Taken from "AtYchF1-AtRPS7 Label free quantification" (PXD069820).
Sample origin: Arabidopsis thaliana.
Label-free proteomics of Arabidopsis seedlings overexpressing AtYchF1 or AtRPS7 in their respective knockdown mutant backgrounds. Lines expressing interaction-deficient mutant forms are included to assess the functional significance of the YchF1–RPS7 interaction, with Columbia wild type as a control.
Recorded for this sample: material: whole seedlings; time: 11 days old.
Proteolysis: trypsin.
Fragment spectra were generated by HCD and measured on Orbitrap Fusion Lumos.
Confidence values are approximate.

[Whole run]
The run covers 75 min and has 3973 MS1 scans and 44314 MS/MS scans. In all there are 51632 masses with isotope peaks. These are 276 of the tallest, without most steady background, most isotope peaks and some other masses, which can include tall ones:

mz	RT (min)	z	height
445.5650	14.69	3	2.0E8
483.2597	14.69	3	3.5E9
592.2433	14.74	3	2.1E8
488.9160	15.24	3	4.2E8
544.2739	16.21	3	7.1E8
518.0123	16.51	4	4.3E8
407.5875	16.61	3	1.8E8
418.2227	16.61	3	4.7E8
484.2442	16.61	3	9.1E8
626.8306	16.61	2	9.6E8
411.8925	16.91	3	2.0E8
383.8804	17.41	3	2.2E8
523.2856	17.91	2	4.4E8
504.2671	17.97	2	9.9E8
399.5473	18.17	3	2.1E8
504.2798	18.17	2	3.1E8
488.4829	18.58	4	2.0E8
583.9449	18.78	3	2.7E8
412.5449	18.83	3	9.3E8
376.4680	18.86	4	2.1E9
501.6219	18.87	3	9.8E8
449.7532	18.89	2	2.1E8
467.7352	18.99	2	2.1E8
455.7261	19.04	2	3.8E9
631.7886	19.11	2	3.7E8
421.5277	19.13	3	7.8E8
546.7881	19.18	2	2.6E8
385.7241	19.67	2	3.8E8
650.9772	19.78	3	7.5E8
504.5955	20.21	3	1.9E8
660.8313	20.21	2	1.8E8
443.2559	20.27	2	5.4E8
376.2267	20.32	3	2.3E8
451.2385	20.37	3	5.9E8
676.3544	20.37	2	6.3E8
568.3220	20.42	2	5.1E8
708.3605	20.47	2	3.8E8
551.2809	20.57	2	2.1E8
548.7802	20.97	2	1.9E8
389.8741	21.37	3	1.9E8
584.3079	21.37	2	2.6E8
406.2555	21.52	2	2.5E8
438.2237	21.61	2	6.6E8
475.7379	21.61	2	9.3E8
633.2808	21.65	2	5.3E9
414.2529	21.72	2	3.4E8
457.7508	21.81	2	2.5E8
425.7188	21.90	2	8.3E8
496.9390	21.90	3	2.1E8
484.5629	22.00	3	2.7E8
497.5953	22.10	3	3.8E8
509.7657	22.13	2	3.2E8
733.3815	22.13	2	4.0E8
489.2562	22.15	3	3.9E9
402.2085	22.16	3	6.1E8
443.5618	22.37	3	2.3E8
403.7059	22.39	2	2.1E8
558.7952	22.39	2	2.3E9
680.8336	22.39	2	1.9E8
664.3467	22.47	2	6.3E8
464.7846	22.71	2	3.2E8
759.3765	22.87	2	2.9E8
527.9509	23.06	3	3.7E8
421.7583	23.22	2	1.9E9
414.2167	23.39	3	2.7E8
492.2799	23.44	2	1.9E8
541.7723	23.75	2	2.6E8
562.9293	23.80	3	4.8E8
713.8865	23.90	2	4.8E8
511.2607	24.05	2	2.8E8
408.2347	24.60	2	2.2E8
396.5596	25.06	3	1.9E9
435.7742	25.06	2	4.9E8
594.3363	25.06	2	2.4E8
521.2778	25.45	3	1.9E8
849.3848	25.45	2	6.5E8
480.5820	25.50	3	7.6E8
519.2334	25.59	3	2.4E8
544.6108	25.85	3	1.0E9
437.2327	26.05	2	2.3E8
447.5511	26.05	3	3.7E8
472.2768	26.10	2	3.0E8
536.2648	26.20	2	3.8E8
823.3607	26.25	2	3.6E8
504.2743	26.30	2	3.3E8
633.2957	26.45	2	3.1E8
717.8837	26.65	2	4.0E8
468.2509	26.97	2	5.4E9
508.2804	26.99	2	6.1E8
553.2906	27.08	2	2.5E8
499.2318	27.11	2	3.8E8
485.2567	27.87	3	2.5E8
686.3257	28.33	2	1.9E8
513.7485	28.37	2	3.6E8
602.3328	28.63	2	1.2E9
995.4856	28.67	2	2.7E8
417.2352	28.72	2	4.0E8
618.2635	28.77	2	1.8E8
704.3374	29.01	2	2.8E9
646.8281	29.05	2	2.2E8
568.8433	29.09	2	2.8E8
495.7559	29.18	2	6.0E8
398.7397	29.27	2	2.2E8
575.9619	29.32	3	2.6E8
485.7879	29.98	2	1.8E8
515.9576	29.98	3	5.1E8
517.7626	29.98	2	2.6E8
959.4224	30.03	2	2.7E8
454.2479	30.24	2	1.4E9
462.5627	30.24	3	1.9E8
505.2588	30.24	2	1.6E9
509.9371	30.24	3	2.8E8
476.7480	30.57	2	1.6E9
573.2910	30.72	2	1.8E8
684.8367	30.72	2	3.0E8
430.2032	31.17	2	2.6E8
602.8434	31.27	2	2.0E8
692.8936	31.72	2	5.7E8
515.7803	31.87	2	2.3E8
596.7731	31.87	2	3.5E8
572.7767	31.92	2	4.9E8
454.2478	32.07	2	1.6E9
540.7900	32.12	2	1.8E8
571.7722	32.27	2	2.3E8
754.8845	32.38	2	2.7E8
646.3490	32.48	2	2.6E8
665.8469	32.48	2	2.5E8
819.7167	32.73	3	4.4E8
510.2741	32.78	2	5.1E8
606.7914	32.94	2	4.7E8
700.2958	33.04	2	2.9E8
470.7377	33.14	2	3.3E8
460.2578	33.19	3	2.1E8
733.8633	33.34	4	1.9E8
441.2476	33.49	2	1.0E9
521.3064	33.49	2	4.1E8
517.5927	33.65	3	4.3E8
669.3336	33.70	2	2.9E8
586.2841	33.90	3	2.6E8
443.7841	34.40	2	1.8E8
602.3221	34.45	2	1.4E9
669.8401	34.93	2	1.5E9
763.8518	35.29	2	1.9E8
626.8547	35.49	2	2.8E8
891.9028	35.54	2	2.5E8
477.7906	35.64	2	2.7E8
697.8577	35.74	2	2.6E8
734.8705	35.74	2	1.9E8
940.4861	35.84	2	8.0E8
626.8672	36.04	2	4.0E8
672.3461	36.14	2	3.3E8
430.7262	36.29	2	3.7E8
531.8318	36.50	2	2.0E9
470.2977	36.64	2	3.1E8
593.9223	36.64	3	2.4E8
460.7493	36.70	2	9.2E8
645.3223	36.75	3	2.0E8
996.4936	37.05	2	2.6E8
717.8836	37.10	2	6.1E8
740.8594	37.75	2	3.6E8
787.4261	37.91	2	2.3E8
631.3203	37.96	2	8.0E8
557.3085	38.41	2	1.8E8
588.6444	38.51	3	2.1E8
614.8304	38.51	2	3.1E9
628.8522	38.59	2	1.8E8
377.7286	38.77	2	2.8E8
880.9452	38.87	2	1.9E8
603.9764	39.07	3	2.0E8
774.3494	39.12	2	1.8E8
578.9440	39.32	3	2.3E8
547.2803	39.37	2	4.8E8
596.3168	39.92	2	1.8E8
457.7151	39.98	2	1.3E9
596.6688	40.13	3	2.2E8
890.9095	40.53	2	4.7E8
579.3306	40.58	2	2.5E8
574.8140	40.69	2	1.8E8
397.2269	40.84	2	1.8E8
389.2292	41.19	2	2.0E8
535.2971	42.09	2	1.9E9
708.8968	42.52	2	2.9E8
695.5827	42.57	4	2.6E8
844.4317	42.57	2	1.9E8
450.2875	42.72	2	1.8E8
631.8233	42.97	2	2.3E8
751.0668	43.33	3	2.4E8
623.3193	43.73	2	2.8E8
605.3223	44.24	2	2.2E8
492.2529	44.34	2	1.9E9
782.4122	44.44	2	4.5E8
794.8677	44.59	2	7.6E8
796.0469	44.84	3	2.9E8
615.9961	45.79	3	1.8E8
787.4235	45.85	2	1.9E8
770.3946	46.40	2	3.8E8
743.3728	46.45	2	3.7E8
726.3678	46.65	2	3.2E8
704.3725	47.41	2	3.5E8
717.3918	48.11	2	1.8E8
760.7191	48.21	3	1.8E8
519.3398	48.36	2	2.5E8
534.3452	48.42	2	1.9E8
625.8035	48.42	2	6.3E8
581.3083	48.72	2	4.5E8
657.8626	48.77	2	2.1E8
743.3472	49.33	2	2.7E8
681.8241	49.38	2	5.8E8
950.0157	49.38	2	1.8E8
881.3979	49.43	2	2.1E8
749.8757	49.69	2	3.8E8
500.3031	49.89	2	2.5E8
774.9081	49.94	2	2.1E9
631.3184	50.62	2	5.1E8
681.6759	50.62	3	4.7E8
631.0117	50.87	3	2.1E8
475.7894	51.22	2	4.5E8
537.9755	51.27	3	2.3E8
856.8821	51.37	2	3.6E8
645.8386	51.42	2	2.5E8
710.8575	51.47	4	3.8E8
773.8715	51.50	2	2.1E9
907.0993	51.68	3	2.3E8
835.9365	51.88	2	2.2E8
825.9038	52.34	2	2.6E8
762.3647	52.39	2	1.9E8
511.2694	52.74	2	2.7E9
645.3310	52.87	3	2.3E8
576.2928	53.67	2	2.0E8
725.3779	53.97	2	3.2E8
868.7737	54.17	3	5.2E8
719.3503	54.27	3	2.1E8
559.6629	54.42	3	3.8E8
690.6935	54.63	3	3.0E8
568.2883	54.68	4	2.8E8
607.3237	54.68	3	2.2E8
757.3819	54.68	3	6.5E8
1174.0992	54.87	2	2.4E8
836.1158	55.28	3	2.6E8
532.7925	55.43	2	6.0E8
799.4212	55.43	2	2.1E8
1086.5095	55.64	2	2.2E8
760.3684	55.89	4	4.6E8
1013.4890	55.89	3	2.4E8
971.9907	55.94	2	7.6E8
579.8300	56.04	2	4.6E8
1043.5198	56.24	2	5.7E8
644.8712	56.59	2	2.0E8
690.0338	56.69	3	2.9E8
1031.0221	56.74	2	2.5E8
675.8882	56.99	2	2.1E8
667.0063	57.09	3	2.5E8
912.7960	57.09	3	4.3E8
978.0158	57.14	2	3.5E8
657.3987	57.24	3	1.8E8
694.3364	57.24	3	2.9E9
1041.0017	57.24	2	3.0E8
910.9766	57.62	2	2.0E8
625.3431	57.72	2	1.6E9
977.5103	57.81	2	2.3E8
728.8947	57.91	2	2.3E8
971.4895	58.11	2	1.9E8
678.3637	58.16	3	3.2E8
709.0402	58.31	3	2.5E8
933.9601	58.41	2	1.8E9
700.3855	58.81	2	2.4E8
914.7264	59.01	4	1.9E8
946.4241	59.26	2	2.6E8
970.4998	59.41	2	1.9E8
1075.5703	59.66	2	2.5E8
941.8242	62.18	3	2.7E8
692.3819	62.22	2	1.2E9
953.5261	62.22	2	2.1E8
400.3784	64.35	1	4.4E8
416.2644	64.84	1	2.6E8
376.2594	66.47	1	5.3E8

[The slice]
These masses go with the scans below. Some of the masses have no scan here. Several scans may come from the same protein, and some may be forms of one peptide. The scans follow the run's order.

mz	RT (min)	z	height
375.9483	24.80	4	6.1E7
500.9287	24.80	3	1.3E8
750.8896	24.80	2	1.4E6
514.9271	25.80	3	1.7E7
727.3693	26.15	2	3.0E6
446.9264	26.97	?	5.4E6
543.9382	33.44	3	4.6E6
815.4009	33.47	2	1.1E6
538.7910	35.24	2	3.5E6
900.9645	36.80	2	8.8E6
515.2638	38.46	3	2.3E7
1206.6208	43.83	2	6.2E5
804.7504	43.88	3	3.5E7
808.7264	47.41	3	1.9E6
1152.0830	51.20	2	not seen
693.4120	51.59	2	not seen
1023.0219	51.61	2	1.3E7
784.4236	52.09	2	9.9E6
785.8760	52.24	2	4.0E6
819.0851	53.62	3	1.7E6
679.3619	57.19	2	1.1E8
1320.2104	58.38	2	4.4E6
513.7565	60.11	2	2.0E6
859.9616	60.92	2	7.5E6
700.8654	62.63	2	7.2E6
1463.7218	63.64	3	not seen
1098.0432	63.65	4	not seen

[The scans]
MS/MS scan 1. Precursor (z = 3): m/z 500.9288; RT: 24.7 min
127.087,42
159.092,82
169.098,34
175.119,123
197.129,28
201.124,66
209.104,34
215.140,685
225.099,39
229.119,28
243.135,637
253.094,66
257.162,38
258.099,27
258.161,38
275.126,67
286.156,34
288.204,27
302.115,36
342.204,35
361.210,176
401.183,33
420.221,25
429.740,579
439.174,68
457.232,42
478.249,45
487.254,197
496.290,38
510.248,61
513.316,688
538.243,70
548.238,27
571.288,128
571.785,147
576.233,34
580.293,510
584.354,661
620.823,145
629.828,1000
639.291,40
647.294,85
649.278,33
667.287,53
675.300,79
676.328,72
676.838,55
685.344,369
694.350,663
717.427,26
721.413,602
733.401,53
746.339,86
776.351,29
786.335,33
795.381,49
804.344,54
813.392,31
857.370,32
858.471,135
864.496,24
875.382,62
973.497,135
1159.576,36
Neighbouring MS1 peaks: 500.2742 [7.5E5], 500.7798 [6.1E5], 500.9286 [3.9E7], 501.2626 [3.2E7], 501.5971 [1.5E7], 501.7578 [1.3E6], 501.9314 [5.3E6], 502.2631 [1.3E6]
Ions assigned:
mz,ion
175.119,y1
288.204,y2
513.316,y4
257.162,y4(2+)
584.354,y5
721.413,y6
361.210,y6(2+)
858.471,y7
429.740,y7(2+)
973.497,y8
487.254,y8(2+)
1159.576,y9
580.293,y9(2+)
629.828,y10(2+)
420.221,y10(3+)
694.350,y11(2+)
243.135,b2
342.204,b3
496.290,y4-17
478.249,y8-18(2+)
571.288,y9-18(2+)
571.785,y9-17(2+)
620.823,y10-18(2+)
685.344,y11-18(2+)
215.140,a2
169.098,int. AP
201.124,int. EV-28
209.104,int. HA
225.099,int. DH-28
229.119,int. EV
253.094,int. DH
258.161,int. VW-28
275.126,int. HH
286.156,int. VW
302.115,int. WD
401.183,int. VWD
439.174,int. WDH
538.243,int. VWDH
576.233,int. WDHH
159.092,Imm-W
Leading candidate: IEVWDHHAPQLR
Estimated confidence: 99%
Close rivals: none found

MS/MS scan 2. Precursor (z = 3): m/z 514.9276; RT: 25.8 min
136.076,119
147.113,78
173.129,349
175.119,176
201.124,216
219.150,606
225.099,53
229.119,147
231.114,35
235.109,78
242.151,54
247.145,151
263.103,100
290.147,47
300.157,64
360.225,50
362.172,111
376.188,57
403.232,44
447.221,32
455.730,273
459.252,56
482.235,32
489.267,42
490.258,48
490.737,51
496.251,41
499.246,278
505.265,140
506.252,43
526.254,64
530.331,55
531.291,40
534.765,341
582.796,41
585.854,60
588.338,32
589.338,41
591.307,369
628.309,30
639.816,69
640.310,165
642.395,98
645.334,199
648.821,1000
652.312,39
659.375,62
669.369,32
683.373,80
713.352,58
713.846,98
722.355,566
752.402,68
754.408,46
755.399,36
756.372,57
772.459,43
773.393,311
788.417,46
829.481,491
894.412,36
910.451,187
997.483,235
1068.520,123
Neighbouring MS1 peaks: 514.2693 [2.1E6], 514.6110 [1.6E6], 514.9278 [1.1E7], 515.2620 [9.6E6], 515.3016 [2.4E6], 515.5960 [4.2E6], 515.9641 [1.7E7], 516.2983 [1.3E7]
Ions assigned:
mz,ion
175.119,y1
290.147,y2
403.232,y3
531.291,y4
645.334,y5
773.393,y6
910.451,y7
455.730,y7(2+)
997.483,y8
499.246,y8(2+)
1068.520,y9
534.765,y9(2+)
591.307,y10(2+)
648.821,y11(2+)
722.355,y12(2+)
247.145,b2
362.172,b3
628.309,y5-17
756.372,y6-17
447.221,y7-17(2+)
490.737,y8-17(2+)
526.254,y9-17(2+)
582.796,y10-17(2+)
639.816,y11-18(2+)
640.310,y11-17(2+)
713.352,y12-18(2+)
713.846,y12-17(2+)
219.150,a2
201.124,int. DL-28
225.099,int. SH
229.119,int. DL
235.109,int. FD-28
242.151,int. QL
263.103,int. FD
300.157,int. DLA
376.188,int. FDL
Leading candidate: VFDLASHQNQLDR
Estimated confidence: 99%
Close rivals: none found

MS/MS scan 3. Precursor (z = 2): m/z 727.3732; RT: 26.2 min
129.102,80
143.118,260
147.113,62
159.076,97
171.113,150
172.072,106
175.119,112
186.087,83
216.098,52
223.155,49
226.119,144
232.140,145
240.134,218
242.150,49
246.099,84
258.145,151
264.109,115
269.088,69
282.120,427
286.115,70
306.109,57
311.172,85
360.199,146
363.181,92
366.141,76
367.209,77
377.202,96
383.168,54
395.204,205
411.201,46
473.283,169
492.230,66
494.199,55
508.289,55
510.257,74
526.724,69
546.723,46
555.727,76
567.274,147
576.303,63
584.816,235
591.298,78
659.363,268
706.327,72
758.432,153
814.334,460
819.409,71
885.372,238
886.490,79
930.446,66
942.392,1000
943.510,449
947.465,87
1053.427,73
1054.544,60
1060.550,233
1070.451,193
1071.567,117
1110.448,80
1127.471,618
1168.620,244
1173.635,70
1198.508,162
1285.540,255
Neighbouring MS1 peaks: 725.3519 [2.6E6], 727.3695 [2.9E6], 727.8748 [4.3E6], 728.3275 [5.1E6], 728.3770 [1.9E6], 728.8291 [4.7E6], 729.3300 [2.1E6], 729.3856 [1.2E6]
Ions assigned:
mz,ion
175.119,y1
232.140,y2
360.199,y3
473.283,y4
659.363,y5
758.432,y6
886.490,y7
943.510,y8
1071.567,y9
1168.620,y10
584.816,y10(2+)
172.072,b2
286.115,b3
383.168,b4
1054.544,y9-17
576.303,y10-17(2+)
269.088,b3-17
366.141,b4-17
494.199,b5-17
411.201,int. PQGQ
Leading candidate: GNNPQGQVWLQGR
Estimated confidence: 90%
Close rivals: none found

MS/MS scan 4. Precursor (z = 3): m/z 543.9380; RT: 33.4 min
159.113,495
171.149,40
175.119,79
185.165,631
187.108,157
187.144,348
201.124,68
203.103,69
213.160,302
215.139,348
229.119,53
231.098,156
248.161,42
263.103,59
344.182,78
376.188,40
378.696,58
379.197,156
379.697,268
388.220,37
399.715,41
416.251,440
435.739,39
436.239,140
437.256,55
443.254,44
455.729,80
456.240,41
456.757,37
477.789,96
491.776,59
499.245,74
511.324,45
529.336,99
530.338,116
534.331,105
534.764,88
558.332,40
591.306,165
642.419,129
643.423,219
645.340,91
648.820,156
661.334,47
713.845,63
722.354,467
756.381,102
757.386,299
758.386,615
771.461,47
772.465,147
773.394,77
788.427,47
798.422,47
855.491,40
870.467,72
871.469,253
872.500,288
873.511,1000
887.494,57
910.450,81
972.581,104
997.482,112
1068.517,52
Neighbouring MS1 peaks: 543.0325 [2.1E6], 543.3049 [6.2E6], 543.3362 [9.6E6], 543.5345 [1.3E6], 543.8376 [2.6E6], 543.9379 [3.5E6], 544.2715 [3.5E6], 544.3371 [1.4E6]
Relative to scan 2, the neutral mass is about 87.03 Da heavier. Recurring here: scan 2's y7(2+), y8, y8(2+), y9, y9(2+), y10(2+), y11(2+) and y12(2+).
Ions assigned:
mz,ion
175.119,y1
773.394,y6
910.450,y7
455.729,y7(2+)
997.482,y8
499.245,y8(2+)
1068.517,y9
534.764,y9(2+)
591.306,y10(2+)
648.820,y11(2+)
722.354,y12(2+)
187.108,b2
713.845,y12-17(2+)
159.113,a2
376.188,int. FDL
Leading candidate: SVFDLASHQNQLDR
Estimated confidence: 99%
Close rivals: none found

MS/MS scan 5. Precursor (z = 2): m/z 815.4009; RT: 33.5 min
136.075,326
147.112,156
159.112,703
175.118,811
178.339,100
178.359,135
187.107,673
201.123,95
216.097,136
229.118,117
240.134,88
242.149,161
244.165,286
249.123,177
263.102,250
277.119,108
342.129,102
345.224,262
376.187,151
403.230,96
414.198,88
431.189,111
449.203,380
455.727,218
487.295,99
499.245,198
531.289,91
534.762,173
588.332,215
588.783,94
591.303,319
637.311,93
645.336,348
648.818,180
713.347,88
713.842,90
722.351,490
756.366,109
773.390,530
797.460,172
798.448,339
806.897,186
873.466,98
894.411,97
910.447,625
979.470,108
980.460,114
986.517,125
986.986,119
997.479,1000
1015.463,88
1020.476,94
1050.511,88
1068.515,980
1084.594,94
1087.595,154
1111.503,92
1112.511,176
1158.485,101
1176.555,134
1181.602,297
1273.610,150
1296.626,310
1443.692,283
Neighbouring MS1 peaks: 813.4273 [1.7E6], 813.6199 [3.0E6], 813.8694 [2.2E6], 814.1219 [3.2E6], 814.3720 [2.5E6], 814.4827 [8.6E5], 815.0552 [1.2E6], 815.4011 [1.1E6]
The same neutral mass as scan 4, at another charge and at about the same time. The peaks in common include scan 4's y7(2+), y8, y8(2+), y9, y9(2+), y10(2+), y11(2+) and y12(2+).
Ions assigned:
mz,ion
175.118,y1
403.230,y3
531.289,y4
645.336,y5
773.390,y6
910.447,y7
455.727,y7(2+)
997.479,y8
499.245,y8(2+)
1068.515,y9
534.762,y9(2+)
1181.602,y10
591.303,y10(2+)
1296.626,y11
648.818,y11(2+)
1443.692,y12
722.351,y12(2+)
187.107,b2
449.203,b4
756.366,y6-17
979.470,y8-18
980.460,y8-17
1050.511,y9-18
713.347,y12-18(2+)
713.842,y12-17(2+)
431.189,b4-18
159.112,a2
201.123,int. DL-28
229.118,int. DL
242.149,int. QL
263.102,int. FD
376.187,int. FDL
Leading candidate: SVFDLASHQNQLDR
Estimated confidence: 99%
Close rivals: none found

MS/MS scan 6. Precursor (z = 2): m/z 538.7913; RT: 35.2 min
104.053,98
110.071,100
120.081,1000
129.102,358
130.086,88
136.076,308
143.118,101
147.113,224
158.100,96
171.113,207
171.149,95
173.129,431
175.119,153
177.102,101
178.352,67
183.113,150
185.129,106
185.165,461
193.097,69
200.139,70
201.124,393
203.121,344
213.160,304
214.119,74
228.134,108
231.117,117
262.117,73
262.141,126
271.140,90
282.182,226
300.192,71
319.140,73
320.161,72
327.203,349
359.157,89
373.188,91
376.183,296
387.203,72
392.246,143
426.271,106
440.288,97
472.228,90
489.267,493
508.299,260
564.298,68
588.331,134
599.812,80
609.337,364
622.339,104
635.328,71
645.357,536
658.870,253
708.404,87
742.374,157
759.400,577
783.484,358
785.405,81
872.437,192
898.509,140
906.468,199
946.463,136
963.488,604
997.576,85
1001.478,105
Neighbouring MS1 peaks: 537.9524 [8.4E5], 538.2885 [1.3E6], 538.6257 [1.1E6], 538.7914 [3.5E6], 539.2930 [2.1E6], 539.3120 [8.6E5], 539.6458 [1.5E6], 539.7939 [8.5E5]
Ions assigned:
mz,ion
147.113,y1
262.141,y2
376.183,y3
489.267,y4
588.331,y5
645.357,y6
759.400,y7
906.468,y8
963.488,y9
171.113,b2
129.102,y1-18
130.086,y1-17
359.157,y3-17
742.374,y7-17
946.463,y9-17
143.118,a2
271.140,int. NGV
319.140,int. GFN
327.203,int. VLN
120.081,Imm-F
Leading candidate: LGFNGVLNDK
Estimated confidence: 99%
Close rivals: none found

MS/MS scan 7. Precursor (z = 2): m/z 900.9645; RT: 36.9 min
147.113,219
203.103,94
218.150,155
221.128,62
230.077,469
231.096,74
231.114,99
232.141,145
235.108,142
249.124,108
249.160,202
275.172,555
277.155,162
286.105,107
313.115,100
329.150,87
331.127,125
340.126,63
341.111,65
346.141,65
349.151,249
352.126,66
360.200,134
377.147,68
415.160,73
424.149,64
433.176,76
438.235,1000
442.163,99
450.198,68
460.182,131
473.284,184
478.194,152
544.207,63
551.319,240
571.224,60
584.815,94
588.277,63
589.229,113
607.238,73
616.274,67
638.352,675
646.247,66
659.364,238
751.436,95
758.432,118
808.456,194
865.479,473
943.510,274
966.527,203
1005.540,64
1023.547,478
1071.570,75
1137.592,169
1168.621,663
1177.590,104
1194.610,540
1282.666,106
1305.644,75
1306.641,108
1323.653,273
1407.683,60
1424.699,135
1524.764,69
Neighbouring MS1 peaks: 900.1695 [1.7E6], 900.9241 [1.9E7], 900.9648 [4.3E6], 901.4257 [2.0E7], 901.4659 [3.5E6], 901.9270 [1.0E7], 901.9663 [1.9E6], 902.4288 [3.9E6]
Relative to scan 3, the neutral mass is about 347.18 Da heavier. Shared peaks include that scan's y3, y4, y5, y6, y8, y9, y10 and y10(2+).
Ions assigned:
mz,ion
232.141,y2
360.200,y3
473.284,y4
659.364,y5
758.432,y6
943.510,y8
1071.570,y9
1168.621,y10
584.815,y10(2+)
1282.666,y11
1524.764,y14
277.155,b2
616.274,b6-17
1424.699,b13-17
249.160,a2
Leading candidate: YLAGNNPQGQVWLQGR
Estimated confidence: 99%
Close rivals: none found

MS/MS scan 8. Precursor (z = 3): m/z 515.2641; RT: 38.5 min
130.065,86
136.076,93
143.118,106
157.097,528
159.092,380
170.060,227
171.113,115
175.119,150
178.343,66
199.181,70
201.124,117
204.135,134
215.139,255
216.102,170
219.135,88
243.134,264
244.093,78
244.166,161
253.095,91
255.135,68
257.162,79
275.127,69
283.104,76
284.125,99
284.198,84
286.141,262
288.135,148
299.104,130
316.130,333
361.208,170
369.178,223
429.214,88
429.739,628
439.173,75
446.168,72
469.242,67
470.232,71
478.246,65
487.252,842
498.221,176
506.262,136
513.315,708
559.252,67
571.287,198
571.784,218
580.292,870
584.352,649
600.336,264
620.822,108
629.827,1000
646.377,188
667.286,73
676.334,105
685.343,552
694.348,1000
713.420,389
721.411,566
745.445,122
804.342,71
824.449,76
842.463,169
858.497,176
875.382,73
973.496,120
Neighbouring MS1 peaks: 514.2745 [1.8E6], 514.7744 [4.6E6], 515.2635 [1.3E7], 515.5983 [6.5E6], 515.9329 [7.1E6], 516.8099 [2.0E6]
Against scan 1, this peptide measures about 43.01 Da heavier. Shared peaks include that scan's y6, y6(2+), y7(2+), y8, y8(2+), y9(2+), y10(2+) and y11(2+). Moved by the same mass: that scan's b2 to 286.141.
Ions assigned:
mz,ion
175.119,y1
513.315,y4
257.162,y4(2+)
584.352,y5
721.411,y6
361.208,y6(2+)
429.739,y7(2+)
973.496,y8
487.252,y8(2+)
580.292,y9(2+)
629.827,y10(2+)
694.348,y11(2+)
157.097,b1
286.141,b2
571.287,b4
685.343,b11(2+)
478.246,y8-18(2+)
571.784,y9-17(2+)
620.822,y10-18(2+)
676.334,b11-18(2+)
253.095,int. DH
275.127,int. HH
439.173,int. WDH
159.092,Imm-W
Leading candidate: [+43.0058]-IEVWDHHAPQLR
Estimated confidence: 90%
Close rivals: none found

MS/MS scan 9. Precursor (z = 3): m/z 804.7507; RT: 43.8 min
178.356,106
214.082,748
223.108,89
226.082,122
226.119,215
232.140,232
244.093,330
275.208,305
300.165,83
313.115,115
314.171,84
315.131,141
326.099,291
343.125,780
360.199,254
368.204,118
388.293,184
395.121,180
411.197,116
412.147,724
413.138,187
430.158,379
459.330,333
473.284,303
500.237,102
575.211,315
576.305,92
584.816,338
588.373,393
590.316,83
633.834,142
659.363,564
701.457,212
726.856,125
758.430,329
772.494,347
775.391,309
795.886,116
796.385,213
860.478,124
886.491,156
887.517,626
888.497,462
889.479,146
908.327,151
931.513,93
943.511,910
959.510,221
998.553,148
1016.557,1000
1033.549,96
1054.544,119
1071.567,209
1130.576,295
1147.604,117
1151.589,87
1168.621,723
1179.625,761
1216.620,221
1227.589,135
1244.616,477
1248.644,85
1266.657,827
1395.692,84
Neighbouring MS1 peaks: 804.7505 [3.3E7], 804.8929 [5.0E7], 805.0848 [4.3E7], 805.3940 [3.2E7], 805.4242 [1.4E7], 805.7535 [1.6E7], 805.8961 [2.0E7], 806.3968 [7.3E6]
Relative to scan 7, the neutral mass is about 611.32 Da heavier. The peaks in common include that scan's y3, y4, y5, y6, y8, y9, y10 and y10(2+).
Ions assigned:
mz,ion
232.140,y2
360.199,y3
473.284,y4
659.363,y5
758.430,y6
886.491,y7
943.511,y8
1071.567,y9
1168.621,y10
584.816,y10(2+)
368.204,b3
775.391,b6
959.510,b8
1130.576,b10
1244.616,b11
1054.544,y9-17
1151.589,y10-17
576.305,y10-17(2+)
1227.589,b11-17
726.856,b13-17(2+)
931.513,a8
1216.620,a11
411.197,int. PQGQ
Leading candidate: NPRPFYLAGNNPQGQVWLQGR
Estimated confidence: 99%
Close rivals: none found

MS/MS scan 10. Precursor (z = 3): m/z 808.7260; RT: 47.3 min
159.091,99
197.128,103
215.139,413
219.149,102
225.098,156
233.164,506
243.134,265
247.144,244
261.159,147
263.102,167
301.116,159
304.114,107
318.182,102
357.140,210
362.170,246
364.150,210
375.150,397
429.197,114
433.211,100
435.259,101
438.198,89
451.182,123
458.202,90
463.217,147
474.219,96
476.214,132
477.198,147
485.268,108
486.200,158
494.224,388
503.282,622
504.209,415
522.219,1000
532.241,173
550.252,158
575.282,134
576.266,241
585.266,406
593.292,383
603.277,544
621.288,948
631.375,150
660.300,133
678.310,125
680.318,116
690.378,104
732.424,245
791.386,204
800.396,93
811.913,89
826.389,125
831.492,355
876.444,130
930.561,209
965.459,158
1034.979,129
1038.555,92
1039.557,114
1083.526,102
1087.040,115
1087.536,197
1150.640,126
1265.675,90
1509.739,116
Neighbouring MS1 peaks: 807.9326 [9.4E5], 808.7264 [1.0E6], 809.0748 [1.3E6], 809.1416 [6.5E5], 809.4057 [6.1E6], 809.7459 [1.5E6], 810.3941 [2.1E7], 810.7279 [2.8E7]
Ions assigned:
mz,ion
965.459,y8
826.389,y15(2+)
1034.979,y19(2+)
243.134,b2
660.300,b6
474.219,y8-18(2+)
215.139,a2
159.091,Imm-W
Leading candidate: ELLGC[+57.0215]SIADGSDKINGTC[+57.0215]SWIK
Estimated confidence: 60%
Close rivals: none found

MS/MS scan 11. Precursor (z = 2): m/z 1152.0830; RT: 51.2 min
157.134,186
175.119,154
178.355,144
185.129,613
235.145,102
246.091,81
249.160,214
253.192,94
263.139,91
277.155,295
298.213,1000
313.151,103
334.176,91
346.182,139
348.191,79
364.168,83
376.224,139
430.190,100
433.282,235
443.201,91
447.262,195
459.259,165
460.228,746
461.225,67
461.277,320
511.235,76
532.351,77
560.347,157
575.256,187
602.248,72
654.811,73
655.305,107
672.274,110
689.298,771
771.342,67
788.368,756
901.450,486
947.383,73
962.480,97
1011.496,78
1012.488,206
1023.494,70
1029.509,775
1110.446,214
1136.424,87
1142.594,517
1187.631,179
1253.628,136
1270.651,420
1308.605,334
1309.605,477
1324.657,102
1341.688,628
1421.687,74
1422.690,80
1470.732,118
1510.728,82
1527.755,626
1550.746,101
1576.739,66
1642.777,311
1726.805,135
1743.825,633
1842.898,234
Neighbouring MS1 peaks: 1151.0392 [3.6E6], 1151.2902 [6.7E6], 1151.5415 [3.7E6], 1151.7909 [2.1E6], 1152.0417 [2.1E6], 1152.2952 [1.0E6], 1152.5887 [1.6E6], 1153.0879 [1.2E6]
Ions assigned:
mz,ion
175.119,y1
346.182,y3
460.228,y4
575.256,y5
689.298,y6
788.368,y7
901.450,y8
1029.509,y9
1142.594,y10
1270.651,y11
1341.688,y12
1470.732,y13
1527.755,y14
1642.777,y15
1743.825,y16
1842.898,y17
185.129,b2
298.213,b3
461.277,b4
560.347,b5
962.480,b9
443.201,y4-17
672.274,y6-17
771.342,y7-17
1011.496,y9-18
1012.488,y9-17
1253.628,y11-17
1324.657,y12-17
1510.728,y14-17
1726.805,y16-17
157.134,a2
433.282,a4
532.351,a5
235.145,int. YV-28
249.160,int. LY-28
263.139,int. YV
277.155,int. LY
376.224,int. LYV
Leading candidate: AILYVTDGEAQIQIVNDNGNR
Estimated confidence: 99%
Close rivals: none found

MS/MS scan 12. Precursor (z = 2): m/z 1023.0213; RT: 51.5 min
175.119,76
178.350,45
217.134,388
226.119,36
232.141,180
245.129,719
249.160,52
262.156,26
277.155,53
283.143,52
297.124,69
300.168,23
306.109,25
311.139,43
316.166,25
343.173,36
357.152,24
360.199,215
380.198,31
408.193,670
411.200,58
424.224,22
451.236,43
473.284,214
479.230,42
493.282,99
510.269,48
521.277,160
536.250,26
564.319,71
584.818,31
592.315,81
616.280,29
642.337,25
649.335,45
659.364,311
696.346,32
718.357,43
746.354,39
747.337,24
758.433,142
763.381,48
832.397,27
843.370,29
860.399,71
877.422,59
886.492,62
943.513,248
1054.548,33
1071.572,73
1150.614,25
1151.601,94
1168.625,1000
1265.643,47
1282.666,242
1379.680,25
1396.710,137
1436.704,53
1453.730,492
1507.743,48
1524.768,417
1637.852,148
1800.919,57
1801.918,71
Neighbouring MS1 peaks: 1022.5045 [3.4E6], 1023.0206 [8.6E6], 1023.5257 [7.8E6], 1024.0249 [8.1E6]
Compared with scan 7, this peptide measures about 244.11 Da heavier. The peaks in common include that scan's y5, y6, y8, y9, y10, y10(2+), y11 and y14. Moved by the same mass: scan 7's b2 to 521.277 (b4 here).
Ions assigned:
mz,ion
175.119,y1
232.141,y2
360.199,y3
473.284,y4
659.364,y5
758.433,y6
886.492,y7
943.513,y8
1071.572,y9
1168.625,y10
584.818,y10(2+)
1282.666,y11
1396.710,y12
1453.730,y13
1524.768,y14
1637.852,y15
1800.919,y16
245.129,b2
408.193,b3
521.277,b4
592.315,b5
649.335,b6
763.381,b7
877.422,b8
343.173,y3-17
642.337,y5-17
1054.548,y9-17
1151.601,y10-17
1265.643,y11-17
1379.680,y12-17
1436.704,y13-17
1507.743,y14-17
746.354,b7-17
860.399,b8-17
217.134,a2
380.198,a3
493.282,a4
564.319,a5
226.119,int. PQ
249.160,int. YL-28
277.155,int. YL
283.143,int. PQG
311.139,int. FY
357.152,int. AGNN
411.200,int. PQGQ
424.224,int. FYL
510.269,int. PQGQV
696.346,int. PQGQVW
1801.918,y16 M+1
Leading candidate: PFYLAGNNPQGQVWLQGR
Estimated confidence: 99%
Close rivals: none found

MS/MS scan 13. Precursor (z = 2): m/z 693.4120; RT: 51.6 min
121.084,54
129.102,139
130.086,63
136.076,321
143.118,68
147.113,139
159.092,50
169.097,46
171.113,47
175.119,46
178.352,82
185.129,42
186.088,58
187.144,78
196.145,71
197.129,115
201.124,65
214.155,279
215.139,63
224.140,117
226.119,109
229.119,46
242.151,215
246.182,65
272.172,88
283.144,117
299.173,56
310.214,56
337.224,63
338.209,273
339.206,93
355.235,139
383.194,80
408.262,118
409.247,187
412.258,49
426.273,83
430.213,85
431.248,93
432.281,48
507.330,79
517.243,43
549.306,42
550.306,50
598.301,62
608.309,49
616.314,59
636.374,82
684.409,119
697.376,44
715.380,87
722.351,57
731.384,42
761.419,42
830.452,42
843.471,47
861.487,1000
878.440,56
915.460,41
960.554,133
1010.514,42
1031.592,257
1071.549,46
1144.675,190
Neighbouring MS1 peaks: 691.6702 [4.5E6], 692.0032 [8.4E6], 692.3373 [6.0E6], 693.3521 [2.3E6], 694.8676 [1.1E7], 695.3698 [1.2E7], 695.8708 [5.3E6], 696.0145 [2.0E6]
Ions assigned:
mz,ion
147.113,y1
246.182,y2
432.281,y4
636.374,y6
861.487,y8
431.248,y8(2+)
960.554,y9
1031.592,y10
1144.675,y11
242.151,b2
355.235,b3
426.273,b4
129.102,y1-18
130.086,y1-17
843.471,y8-18
224.140,b2-18
337.224,b3-18
338.209,b3-17
408.262,b4-18
409.247,b4-17
507.330,b5-18
214.155,a2
684.409,prec-18(2+)
143.118,int. AV-28
171.113,int. AV
185.129,int. IA
186.088,int. QG
197.129,int. VP
226.119,int. PQ
517.243,int. PQGFS
616.314,int. PQGFSV
Leading candidate: QLIAVPQGFSVVK
Estimated confidence: 99%
Close rivals: none found

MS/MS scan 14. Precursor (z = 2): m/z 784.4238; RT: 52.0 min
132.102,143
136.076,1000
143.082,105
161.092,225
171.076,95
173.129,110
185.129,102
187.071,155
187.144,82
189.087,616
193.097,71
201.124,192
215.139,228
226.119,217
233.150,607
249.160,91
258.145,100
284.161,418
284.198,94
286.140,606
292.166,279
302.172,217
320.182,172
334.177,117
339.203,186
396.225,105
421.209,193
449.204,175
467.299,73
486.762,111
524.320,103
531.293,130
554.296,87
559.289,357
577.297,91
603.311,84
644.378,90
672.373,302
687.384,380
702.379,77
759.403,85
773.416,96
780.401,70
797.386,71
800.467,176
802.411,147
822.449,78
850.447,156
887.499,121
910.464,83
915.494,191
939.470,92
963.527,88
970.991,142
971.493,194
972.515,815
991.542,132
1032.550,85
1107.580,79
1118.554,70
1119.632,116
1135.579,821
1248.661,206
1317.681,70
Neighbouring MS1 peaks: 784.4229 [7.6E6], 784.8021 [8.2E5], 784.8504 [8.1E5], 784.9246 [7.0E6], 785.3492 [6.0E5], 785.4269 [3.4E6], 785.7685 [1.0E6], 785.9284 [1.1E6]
Ions assigned:
mz,ion
132.102,y1
233.150,y2
320.182,y3
991.542,y9
1119.632,y10
187.071,b2
286.140,b3
449.204,b4
577.297,b5
802.411,b7
915.494,b8
972.515,b9
486.762,b9(2+)
1135.579,b10
1248.661,b11
215.139,y2-18
302.172,y3-18
559.289,b5-18
1118.554,b10-17
1317.681,b12-18
258.145,a3
421.209,a4
887.499,a8
1107.580,a10
161.092,int. ST-28
171.076,int. ST-18
173.129,int. IS-28
189.087,int. ST
201.124,int. IS
226.119,int. PQ
292.166,int. YK
334.177,int. LGY
339.203,int. PQL
396.225,int. PQLG
467.299,int. KPQL
672.373,int. PQLGYI
136.076,Imm-Y
Leading candidate: ADVYKPQLGYISTL
Estimated confidence: 99%
Close rivals: none found

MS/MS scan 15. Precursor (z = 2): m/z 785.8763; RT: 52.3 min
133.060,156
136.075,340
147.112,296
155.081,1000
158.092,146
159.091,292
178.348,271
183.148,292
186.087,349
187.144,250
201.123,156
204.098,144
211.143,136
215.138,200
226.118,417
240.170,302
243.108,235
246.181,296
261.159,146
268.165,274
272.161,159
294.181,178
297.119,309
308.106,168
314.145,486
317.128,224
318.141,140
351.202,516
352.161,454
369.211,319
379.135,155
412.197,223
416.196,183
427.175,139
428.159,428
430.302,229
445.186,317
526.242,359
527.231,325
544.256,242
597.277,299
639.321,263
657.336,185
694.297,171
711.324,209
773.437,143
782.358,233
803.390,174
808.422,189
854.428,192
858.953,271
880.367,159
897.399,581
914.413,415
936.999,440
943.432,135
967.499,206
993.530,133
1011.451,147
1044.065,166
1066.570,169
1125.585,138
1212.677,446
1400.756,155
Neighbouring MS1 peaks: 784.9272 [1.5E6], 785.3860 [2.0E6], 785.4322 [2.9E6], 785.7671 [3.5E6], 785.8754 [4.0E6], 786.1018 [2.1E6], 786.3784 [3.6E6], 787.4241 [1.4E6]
Ions assigned:
mz,ion
133.060,y1
204.098,y2
318.141,y3
914.413,y8
243.108,b2
314.145,b3
445.186,b4
544.256,b5
657.336,b6
186.087,y2-18
297.119,b3-17
427.175,b4-18
428.159,b4-17
526.242,b5-18
527.231,b5-17
639.321,b6-18
317.128,int. NAM
412.197,int. PQW
416.196,int. NAMV
597.277,int. PQWNA
711.324,int. PQWNAN
159.091,Imm-W
Leading candidate: QNAMVLPQWNANAN
Estimated confidence: 99%
Close rivals: none found

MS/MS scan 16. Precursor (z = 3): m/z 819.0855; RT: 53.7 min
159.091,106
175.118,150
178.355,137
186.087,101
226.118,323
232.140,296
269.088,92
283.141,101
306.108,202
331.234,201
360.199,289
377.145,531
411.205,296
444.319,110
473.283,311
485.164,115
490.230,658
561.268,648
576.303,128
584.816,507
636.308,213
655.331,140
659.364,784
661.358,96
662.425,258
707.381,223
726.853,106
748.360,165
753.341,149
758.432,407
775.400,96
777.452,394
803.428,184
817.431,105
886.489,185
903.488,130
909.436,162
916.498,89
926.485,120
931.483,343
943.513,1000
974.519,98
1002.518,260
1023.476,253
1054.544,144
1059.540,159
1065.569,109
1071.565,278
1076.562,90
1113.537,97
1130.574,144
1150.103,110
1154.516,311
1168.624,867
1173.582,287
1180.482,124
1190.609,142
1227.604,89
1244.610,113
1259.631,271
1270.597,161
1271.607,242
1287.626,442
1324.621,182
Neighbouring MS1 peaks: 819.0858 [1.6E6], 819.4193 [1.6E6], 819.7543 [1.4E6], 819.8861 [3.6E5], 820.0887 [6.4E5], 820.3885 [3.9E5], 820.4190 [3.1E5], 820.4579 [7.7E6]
Compared with scan 9, the neutral mass is about 43.00 Da heavier. Recurring here: that scan's y4, y5, y6, y7, y8, y9, y10 and y10(2+). Shifted by that mass: scan 9's b8 to 1002.518, b10 to 1173.582, b11 to 1287.626.
Ions assigned:
mz,ion
175.118,y1
232.140,y2
360.199,y3
473.283,y4
659.364,y5
758.432,y6
886.489,y7
943.513,y8
1071.565,y9
1168.624,y10
584.816,y10(2+)
655.331,b5
931.483,b7
1002.518,b8
1059.540,b9
1173.582,b10
1287.626,b11
926.485,y8-17
1054.544,y9-17
576.303,y10-17(2+)
1270.597,b11-17
748.360,b13-17(2+)
903.488,a7
974.519,a8
1259.631,a11
186.087,int. QG
226.118,int. PQ
283.141,int. PQG
159.091,Imm-W
1271.607,b11-17 M+1
Leading candidate: [+43.0058]-NPRPFYLAGNNPQGQVWLQGR
Estimated confidence: 75%
Close rivals: none found

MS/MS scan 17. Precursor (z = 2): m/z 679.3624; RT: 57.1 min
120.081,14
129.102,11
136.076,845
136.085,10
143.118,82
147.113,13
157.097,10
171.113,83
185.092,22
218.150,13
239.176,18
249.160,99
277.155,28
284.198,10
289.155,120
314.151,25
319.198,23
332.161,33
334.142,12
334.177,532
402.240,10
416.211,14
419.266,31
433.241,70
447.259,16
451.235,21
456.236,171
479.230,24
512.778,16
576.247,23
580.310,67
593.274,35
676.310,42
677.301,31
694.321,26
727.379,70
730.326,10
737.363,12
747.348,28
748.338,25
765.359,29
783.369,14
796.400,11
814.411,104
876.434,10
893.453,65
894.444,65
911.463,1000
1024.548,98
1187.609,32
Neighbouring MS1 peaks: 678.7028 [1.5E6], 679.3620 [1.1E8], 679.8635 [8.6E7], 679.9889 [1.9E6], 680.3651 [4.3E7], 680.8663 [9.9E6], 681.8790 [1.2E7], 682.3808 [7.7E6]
Ions assigned:
mz,ion
147.113,y1
218.150,y2
319.198,y3
433.241,y4
580.310,y5
727.379,y6
814.411,y7
911.463,y8
456.236,y8(2+)
1024.548,y9
512.778,y9(2+)
1187.609,y10
171.113,b2
334.177,b3
447.259,b4
129.102,y1-18
416.211,y4-17
796.400,y7-18
893.453,y8-18
894.444,y8-17
143.118,a2
419.266,a4
157.097,int. PS-28
185.092,int. PS
249.160,int. LY-28
277.155,int. LY
314.151,int. PSF-18
332.161,int. PSF
479.230,int. PSFF
593.274,int. PSFFN
694.321,int. PSFFNT
120.081,Imm-F
136.076,Imm-Y
Leading candidate: GLYLPSFFNTAK
Estimated confidence: 99%
Close rivals: none found

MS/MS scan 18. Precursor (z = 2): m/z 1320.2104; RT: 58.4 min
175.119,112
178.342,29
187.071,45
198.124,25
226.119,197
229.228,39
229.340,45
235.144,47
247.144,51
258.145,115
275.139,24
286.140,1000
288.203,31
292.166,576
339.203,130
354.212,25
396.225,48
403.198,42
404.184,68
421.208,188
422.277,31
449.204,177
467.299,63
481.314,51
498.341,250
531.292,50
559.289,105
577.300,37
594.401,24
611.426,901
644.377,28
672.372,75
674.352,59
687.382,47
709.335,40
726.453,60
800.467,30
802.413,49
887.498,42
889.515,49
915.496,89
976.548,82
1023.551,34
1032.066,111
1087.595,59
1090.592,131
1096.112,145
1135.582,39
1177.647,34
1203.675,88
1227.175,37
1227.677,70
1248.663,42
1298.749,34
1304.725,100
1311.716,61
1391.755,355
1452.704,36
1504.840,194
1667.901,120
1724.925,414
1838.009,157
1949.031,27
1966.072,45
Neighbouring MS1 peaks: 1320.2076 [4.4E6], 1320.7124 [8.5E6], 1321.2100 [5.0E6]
Relative to scan 14, the neutral mass is about 1071.57 Da heavier. Shared peaks include scan 14's b2, b3, b4, b5, b7, b8, b10 and b11. Shifted by that mass: that scan's y1 to 1203.675 (y10 here), y2 to 1304.725 (y11 here), y3 to 1391.755 (y12 here).
Ions assigned:
mz,ion
175.119,y1
288.203,y2
498.341,y4
611.426,y5
726.453,y6
889.515,y7
976.548,y8
1090.592,y9
1203.675,y10
1304.725,y11
1391.755,y12
1504.840,y13
1667.901,y14
1724.925,y15
1838.009,y16
1966.072,y17
1032.066,y18(2+)
1096.112,y19(2+)
1177.647,y20(2+)
1227.175,y21(2+)
187.071,b2
286.140,b3
449.204,b4
577.300,b5
674.352,b6
802.413,b7
915.496,b8
1135.582,b10
1248.663,b11
481.314,y4-17
594.401,y5-17
687.382,y12-18(2+)
1949.031,y17-17
1023.551,y18-17(2+)
1087.595,y19-17(2+)
559.289,b5-18
258.145,a3
421.208,a4
887.498,a8
198.124,int. PQ-28
226.119,int. PQ
292.166,int. YK
339.203,int. PQL
354.212,int. KPQ
396.225,int. PQLG
467.299,int. KPQL
672.372,int. PQLGYI
1227.677,y21(2+) M+1
Leading candidate: ADVYKPQLGYISTLNSYDLPILR
Estimated confidence: 99%
Close rivals: none found

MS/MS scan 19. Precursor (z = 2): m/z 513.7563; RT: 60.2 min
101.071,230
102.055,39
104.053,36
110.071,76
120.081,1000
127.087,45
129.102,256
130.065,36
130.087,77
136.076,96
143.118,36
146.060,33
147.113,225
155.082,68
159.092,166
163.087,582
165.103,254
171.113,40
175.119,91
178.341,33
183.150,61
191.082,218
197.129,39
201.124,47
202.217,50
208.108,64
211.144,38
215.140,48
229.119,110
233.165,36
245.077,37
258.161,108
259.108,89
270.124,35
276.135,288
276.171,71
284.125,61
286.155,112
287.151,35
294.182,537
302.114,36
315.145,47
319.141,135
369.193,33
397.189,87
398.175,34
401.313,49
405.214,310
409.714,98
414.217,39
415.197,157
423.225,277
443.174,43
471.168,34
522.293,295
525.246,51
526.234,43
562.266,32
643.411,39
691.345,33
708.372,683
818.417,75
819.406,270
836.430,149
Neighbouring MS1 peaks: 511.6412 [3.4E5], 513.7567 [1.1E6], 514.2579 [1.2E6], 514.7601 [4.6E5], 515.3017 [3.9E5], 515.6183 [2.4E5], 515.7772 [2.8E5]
Ions assigned:
mz,ion
147.113,y1
294.182,y2
423.225,y3
522.293,y4
708.372,y5
836.430,y6
191.082,b1
319.141,b2
129.102,y1-18
130.087,y1-17
276.171,y2-18
405.214,y3-18
691.345,y5-17
818.417,y6-18
819.406,y6-17
409.714,y6-18(2+)
302.114,b2-17
163.087,a1
201.124,int. VE-28
229.119,int. VE
258.161,int. WV-28
286.155,int. WV
287.151,int. QW-28
315.145,int. QW
397.189,int. WVE-18
414.217,int. QWV
415.197,int. WVE
562.266,int. WVEF
101.071,Imm-Q
102.055,Imm-E
120.081,Imm-F
159.092,Imm-W
Leading candidate: [+43.0058]-FQWVEFK
Estimated confidence: 90%
Close rivals: none found

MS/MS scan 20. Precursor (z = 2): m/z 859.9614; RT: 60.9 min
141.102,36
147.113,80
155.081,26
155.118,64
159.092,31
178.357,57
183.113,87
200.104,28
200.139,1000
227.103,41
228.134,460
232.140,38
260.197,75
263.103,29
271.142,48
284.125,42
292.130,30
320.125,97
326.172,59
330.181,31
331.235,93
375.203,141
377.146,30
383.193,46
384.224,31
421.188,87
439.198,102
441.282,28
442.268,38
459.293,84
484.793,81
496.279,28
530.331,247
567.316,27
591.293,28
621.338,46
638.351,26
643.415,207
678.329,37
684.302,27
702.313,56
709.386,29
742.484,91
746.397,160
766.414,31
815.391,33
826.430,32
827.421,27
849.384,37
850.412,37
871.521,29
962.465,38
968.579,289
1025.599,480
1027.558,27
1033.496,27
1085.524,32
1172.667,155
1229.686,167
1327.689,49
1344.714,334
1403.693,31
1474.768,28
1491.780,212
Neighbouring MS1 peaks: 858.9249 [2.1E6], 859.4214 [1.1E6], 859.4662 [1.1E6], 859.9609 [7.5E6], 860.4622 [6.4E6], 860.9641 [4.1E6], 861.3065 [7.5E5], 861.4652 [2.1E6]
Ions assigned:
mz,ion
147.113,y1
260.197,y2
331.235,y3
459.293,y4
530.331,y5
643.415,y6
742.484,y7
871.521,y8
968.579,y9
484.793,y9(2+)
1025.599,y10
1172.667,y11
1229.686,y12
1344.714,y13
1491.780,y14
746.397,y14(2+)
228.134,b2
375.203,b3
441.282,y4-18
442.268,y4-17
1327.689,y13-17
1474.768,y14-17
200.139,a2
155.081,int. GP
200.104,int. AQ
227.103,int. PE
263.103,int. FN[+0.9840]
271.142,int. AQA
284.125,int. GPE
320.125,int. FN[+0.9840]G
326.172,int. PEV
377.146,int. N[+0.9840]GFG
383.193,int. GPEV
384.224,int. IAQA
638.351,int. PEVIAQ
Leading candidate: NIFN[+0.9840]GFGPEVIAQALK
Estimated confidence: 99%
Close rivals: none found

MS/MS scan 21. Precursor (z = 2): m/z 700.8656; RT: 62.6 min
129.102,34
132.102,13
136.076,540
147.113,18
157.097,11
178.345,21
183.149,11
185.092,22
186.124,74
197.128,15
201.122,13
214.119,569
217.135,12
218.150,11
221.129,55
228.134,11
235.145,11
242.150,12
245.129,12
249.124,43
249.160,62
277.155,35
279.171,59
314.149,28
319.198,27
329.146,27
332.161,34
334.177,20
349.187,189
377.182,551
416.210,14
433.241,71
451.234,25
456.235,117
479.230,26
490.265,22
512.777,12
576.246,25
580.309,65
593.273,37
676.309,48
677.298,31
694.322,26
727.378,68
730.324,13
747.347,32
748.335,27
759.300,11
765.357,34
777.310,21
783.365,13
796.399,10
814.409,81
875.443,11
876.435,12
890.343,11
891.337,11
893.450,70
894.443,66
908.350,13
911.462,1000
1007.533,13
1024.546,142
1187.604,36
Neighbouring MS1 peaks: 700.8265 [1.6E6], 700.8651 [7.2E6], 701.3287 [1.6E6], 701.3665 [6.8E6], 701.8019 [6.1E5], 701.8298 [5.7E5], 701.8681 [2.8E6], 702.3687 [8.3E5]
Relative to scan 17, this peptide measures about 43.01 Da heavier. Shared peaks include that scan's y5, y6, y7, y8, y8(2+), y9, y9(2+) and y10. Moved by the same mass: that scan's b2 to 214.119, b3 to 377.182, b4 to 490.265.
Ions assigned:
mz,ion
147.113,y1
218.150,y2
319.198,y3
433.241,y4
580.309,y5
727.378,y6
814.409,y7
911.462,y8
456.235,y8(2+)
1024.546,y9
512.777,y9(2+)
1187.604,y10
214.119,b2
377.182,b3
490.265,b4
129.102,y1-18
201.122,y2-17
416.210,y4-17
796.399,y7-18
893.450,y8-18
894.443,y8-17
186.124,a2
349.187,a3
157.097,int. PS-28
185.092,int. PS
249.160,int. LY-28
277.155,int. LY
314.149,int. PSF-18
332.161,int. PSF
479.230,int. PSFF
593.273,int. PSFFN
694.322,int. PSFFNT
136.076,Imm-Y
Leading candidate: [+43.0058]-GLYLPSFFNTAK
Estimated confidence: 90%
Close rivals: none found

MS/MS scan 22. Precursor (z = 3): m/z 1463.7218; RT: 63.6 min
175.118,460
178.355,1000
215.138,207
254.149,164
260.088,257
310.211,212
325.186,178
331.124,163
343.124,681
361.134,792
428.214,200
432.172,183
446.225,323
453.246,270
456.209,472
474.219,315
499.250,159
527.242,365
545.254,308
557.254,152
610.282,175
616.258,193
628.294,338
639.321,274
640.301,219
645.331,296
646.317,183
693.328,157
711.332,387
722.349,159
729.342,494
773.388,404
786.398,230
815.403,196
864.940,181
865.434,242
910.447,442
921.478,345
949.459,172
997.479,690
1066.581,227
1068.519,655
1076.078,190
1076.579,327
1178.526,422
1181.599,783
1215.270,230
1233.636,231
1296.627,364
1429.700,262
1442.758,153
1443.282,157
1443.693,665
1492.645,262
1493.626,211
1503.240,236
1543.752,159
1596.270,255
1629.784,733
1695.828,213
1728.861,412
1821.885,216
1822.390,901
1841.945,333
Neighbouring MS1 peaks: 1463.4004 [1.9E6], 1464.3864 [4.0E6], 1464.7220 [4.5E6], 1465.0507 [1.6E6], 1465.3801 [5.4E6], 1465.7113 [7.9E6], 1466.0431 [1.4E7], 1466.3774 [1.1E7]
Compared with scan 4, this peptide measures about 2759.35 Da heavier. Recurring here: that scan's y1, y6, y7, y8, y9 and y12(2+).
Ions assigned:
mz,ion
175.118,y1
645.331,y5
773.388,y6
910.447,y7
997.479,y8
1068.519,y9
1181.599,y10
1296.627,y11
1443.693,y12
722.349,y12(2+)
1629.784,y14
815.403,y14(2+)
1728.861,y15
864.940,y15(2+)
1841.945,y16
921.478,y16(2+)
1076.078,y19(2+)
1821.885,y32(2+)
260.088,b3
361.134,b4
474.219,b5
545.254,b6
640.301,y11-17(2+)
343.124,b4-18
456.209,b5-18
527.242,b6-18
628.294,b7-18
729.342,b8-18
446.225,a5
215.138,int. TI
254.149,int. PGV
310.211,int. PLV
325.186,int. PGVA
453.246,int. PGVAQ
639.321,int. PGVAQW
865.434,y15(2+) M+1
1076.579,y19(2+) M+1
1822.390,y32(2+) M+1
Leading candidate: SGDTIATTPGVAQWFYNDGQEPLVIVSVFDLASHQNQLDR
Estimated confidence: 99%
Close rivals: none found

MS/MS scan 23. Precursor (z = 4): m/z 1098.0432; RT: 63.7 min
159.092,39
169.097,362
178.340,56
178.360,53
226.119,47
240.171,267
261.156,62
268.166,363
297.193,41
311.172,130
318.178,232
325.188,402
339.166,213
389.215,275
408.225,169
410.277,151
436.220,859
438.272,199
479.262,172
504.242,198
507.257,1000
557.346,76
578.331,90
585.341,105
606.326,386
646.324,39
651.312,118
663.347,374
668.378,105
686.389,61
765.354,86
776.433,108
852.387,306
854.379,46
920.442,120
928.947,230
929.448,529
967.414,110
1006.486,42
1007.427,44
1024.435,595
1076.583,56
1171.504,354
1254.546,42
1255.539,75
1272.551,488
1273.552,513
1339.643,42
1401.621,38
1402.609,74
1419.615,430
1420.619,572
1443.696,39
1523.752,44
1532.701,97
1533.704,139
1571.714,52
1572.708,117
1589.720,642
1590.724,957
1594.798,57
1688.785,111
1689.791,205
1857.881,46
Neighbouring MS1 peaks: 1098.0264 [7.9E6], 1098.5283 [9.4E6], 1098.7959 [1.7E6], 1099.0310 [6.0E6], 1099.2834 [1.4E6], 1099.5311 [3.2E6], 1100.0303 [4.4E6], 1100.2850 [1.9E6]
Ions assigned:
mz,ion
1443.696,y12
159.092,Imm-W
Leading candidate: SGDTIATTPGVAQWFYNDGQEPLVIVSVFDLASHQNQLDR
Estimated confidence: 60%
Close rivals: none found

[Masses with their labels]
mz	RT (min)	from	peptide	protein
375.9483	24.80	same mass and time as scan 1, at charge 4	IEVWDHHAPQLR	CRA1 (or a close relative)
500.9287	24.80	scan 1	IEVWDHHAPQLR	CRA1 (or a close relative)
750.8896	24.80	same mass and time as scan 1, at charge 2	IEVWDHHAPQLR	CRA1 (or a close relative)
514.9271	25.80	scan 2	VFDLASHQNQLDR	CRA1
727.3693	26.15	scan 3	GNNPQGQVWLQGR	CRA1
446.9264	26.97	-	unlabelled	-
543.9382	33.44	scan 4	SVFDLASHQNQLDR	CRA1
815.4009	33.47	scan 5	SVFDLASHQNQLDR	CRA1
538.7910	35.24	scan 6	LGFNGVLNDK	APM1
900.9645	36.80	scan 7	YLAGNNPQGQVWLQGR	CRA1
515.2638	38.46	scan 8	[+43.0058]-IEVWDHHAPQLR	CRA1 (or a close relative)
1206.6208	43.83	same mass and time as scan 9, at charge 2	NPRPFYLAGNNPQGQVWLQGR	CRA1
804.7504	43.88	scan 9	NPRPFYLAGNNPQGQVWLQGR	CRA1
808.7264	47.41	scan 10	ELLGC[+57.0215]SIADGSDKINGTC[+57.0215]SWIK (uncertain)	APM1, if the peptide is right
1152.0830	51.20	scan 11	AILYVTDGEAQIQIVNDNGNR	CRA1
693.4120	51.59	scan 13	QLIAVPQGFSVVK	CRA1
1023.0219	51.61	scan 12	PFYLAGNNPQGQVWLQGR	CRA1
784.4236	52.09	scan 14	ADVYKPQLGYISTL	CRA1
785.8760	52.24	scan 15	QNAMVLPQWNANAN	CRA1
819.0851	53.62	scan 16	[+43.0058]-NPRPFYLAGNNPQGQVWLQGR (uncertain)	CRA1, if the peptide is right
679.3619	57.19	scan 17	GLYLPSFFNTAK	CRA1
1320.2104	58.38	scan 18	ADVYKPQLGYISTLNSYDLPILR	CRA1
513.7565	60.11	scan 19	[+43.0058]-FQWVEFK	CRA1
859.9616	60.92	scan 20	NIFN[+0.9840]GFGPEVIAQALK	CRA1
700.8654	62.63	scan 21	[+43.0058]-GLYLPSFFNTAK	CRA1
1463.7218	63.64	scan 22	SGDTIATTPGVAQWFYNDGQEPLVIVSVFDLASHQNQLDR	CRA1
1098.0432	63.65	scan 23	SGDTIATTPGVAQWFYNDGQEPLVIVSVFDLASHQNQLDR (uncertain)	CRA1, if the peptide is right

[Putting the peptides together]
- Scans 1, 2, 3, 4, 5, 7, 8, 9, 11, 12, 13, 14, 15, 17, 18, 19, 20, 21 and 22: 16 peptides of 12S seed storage protein CRA1 (CRA1, P15455). These scans cover residues 57-68, 83-94, 147-207, 214-229, 303-325, 338-372, 382-394 and 401-407 of its 472 residues. 1 of the peptides could also come from a close relative. Scans 16 and 23 may belong here too.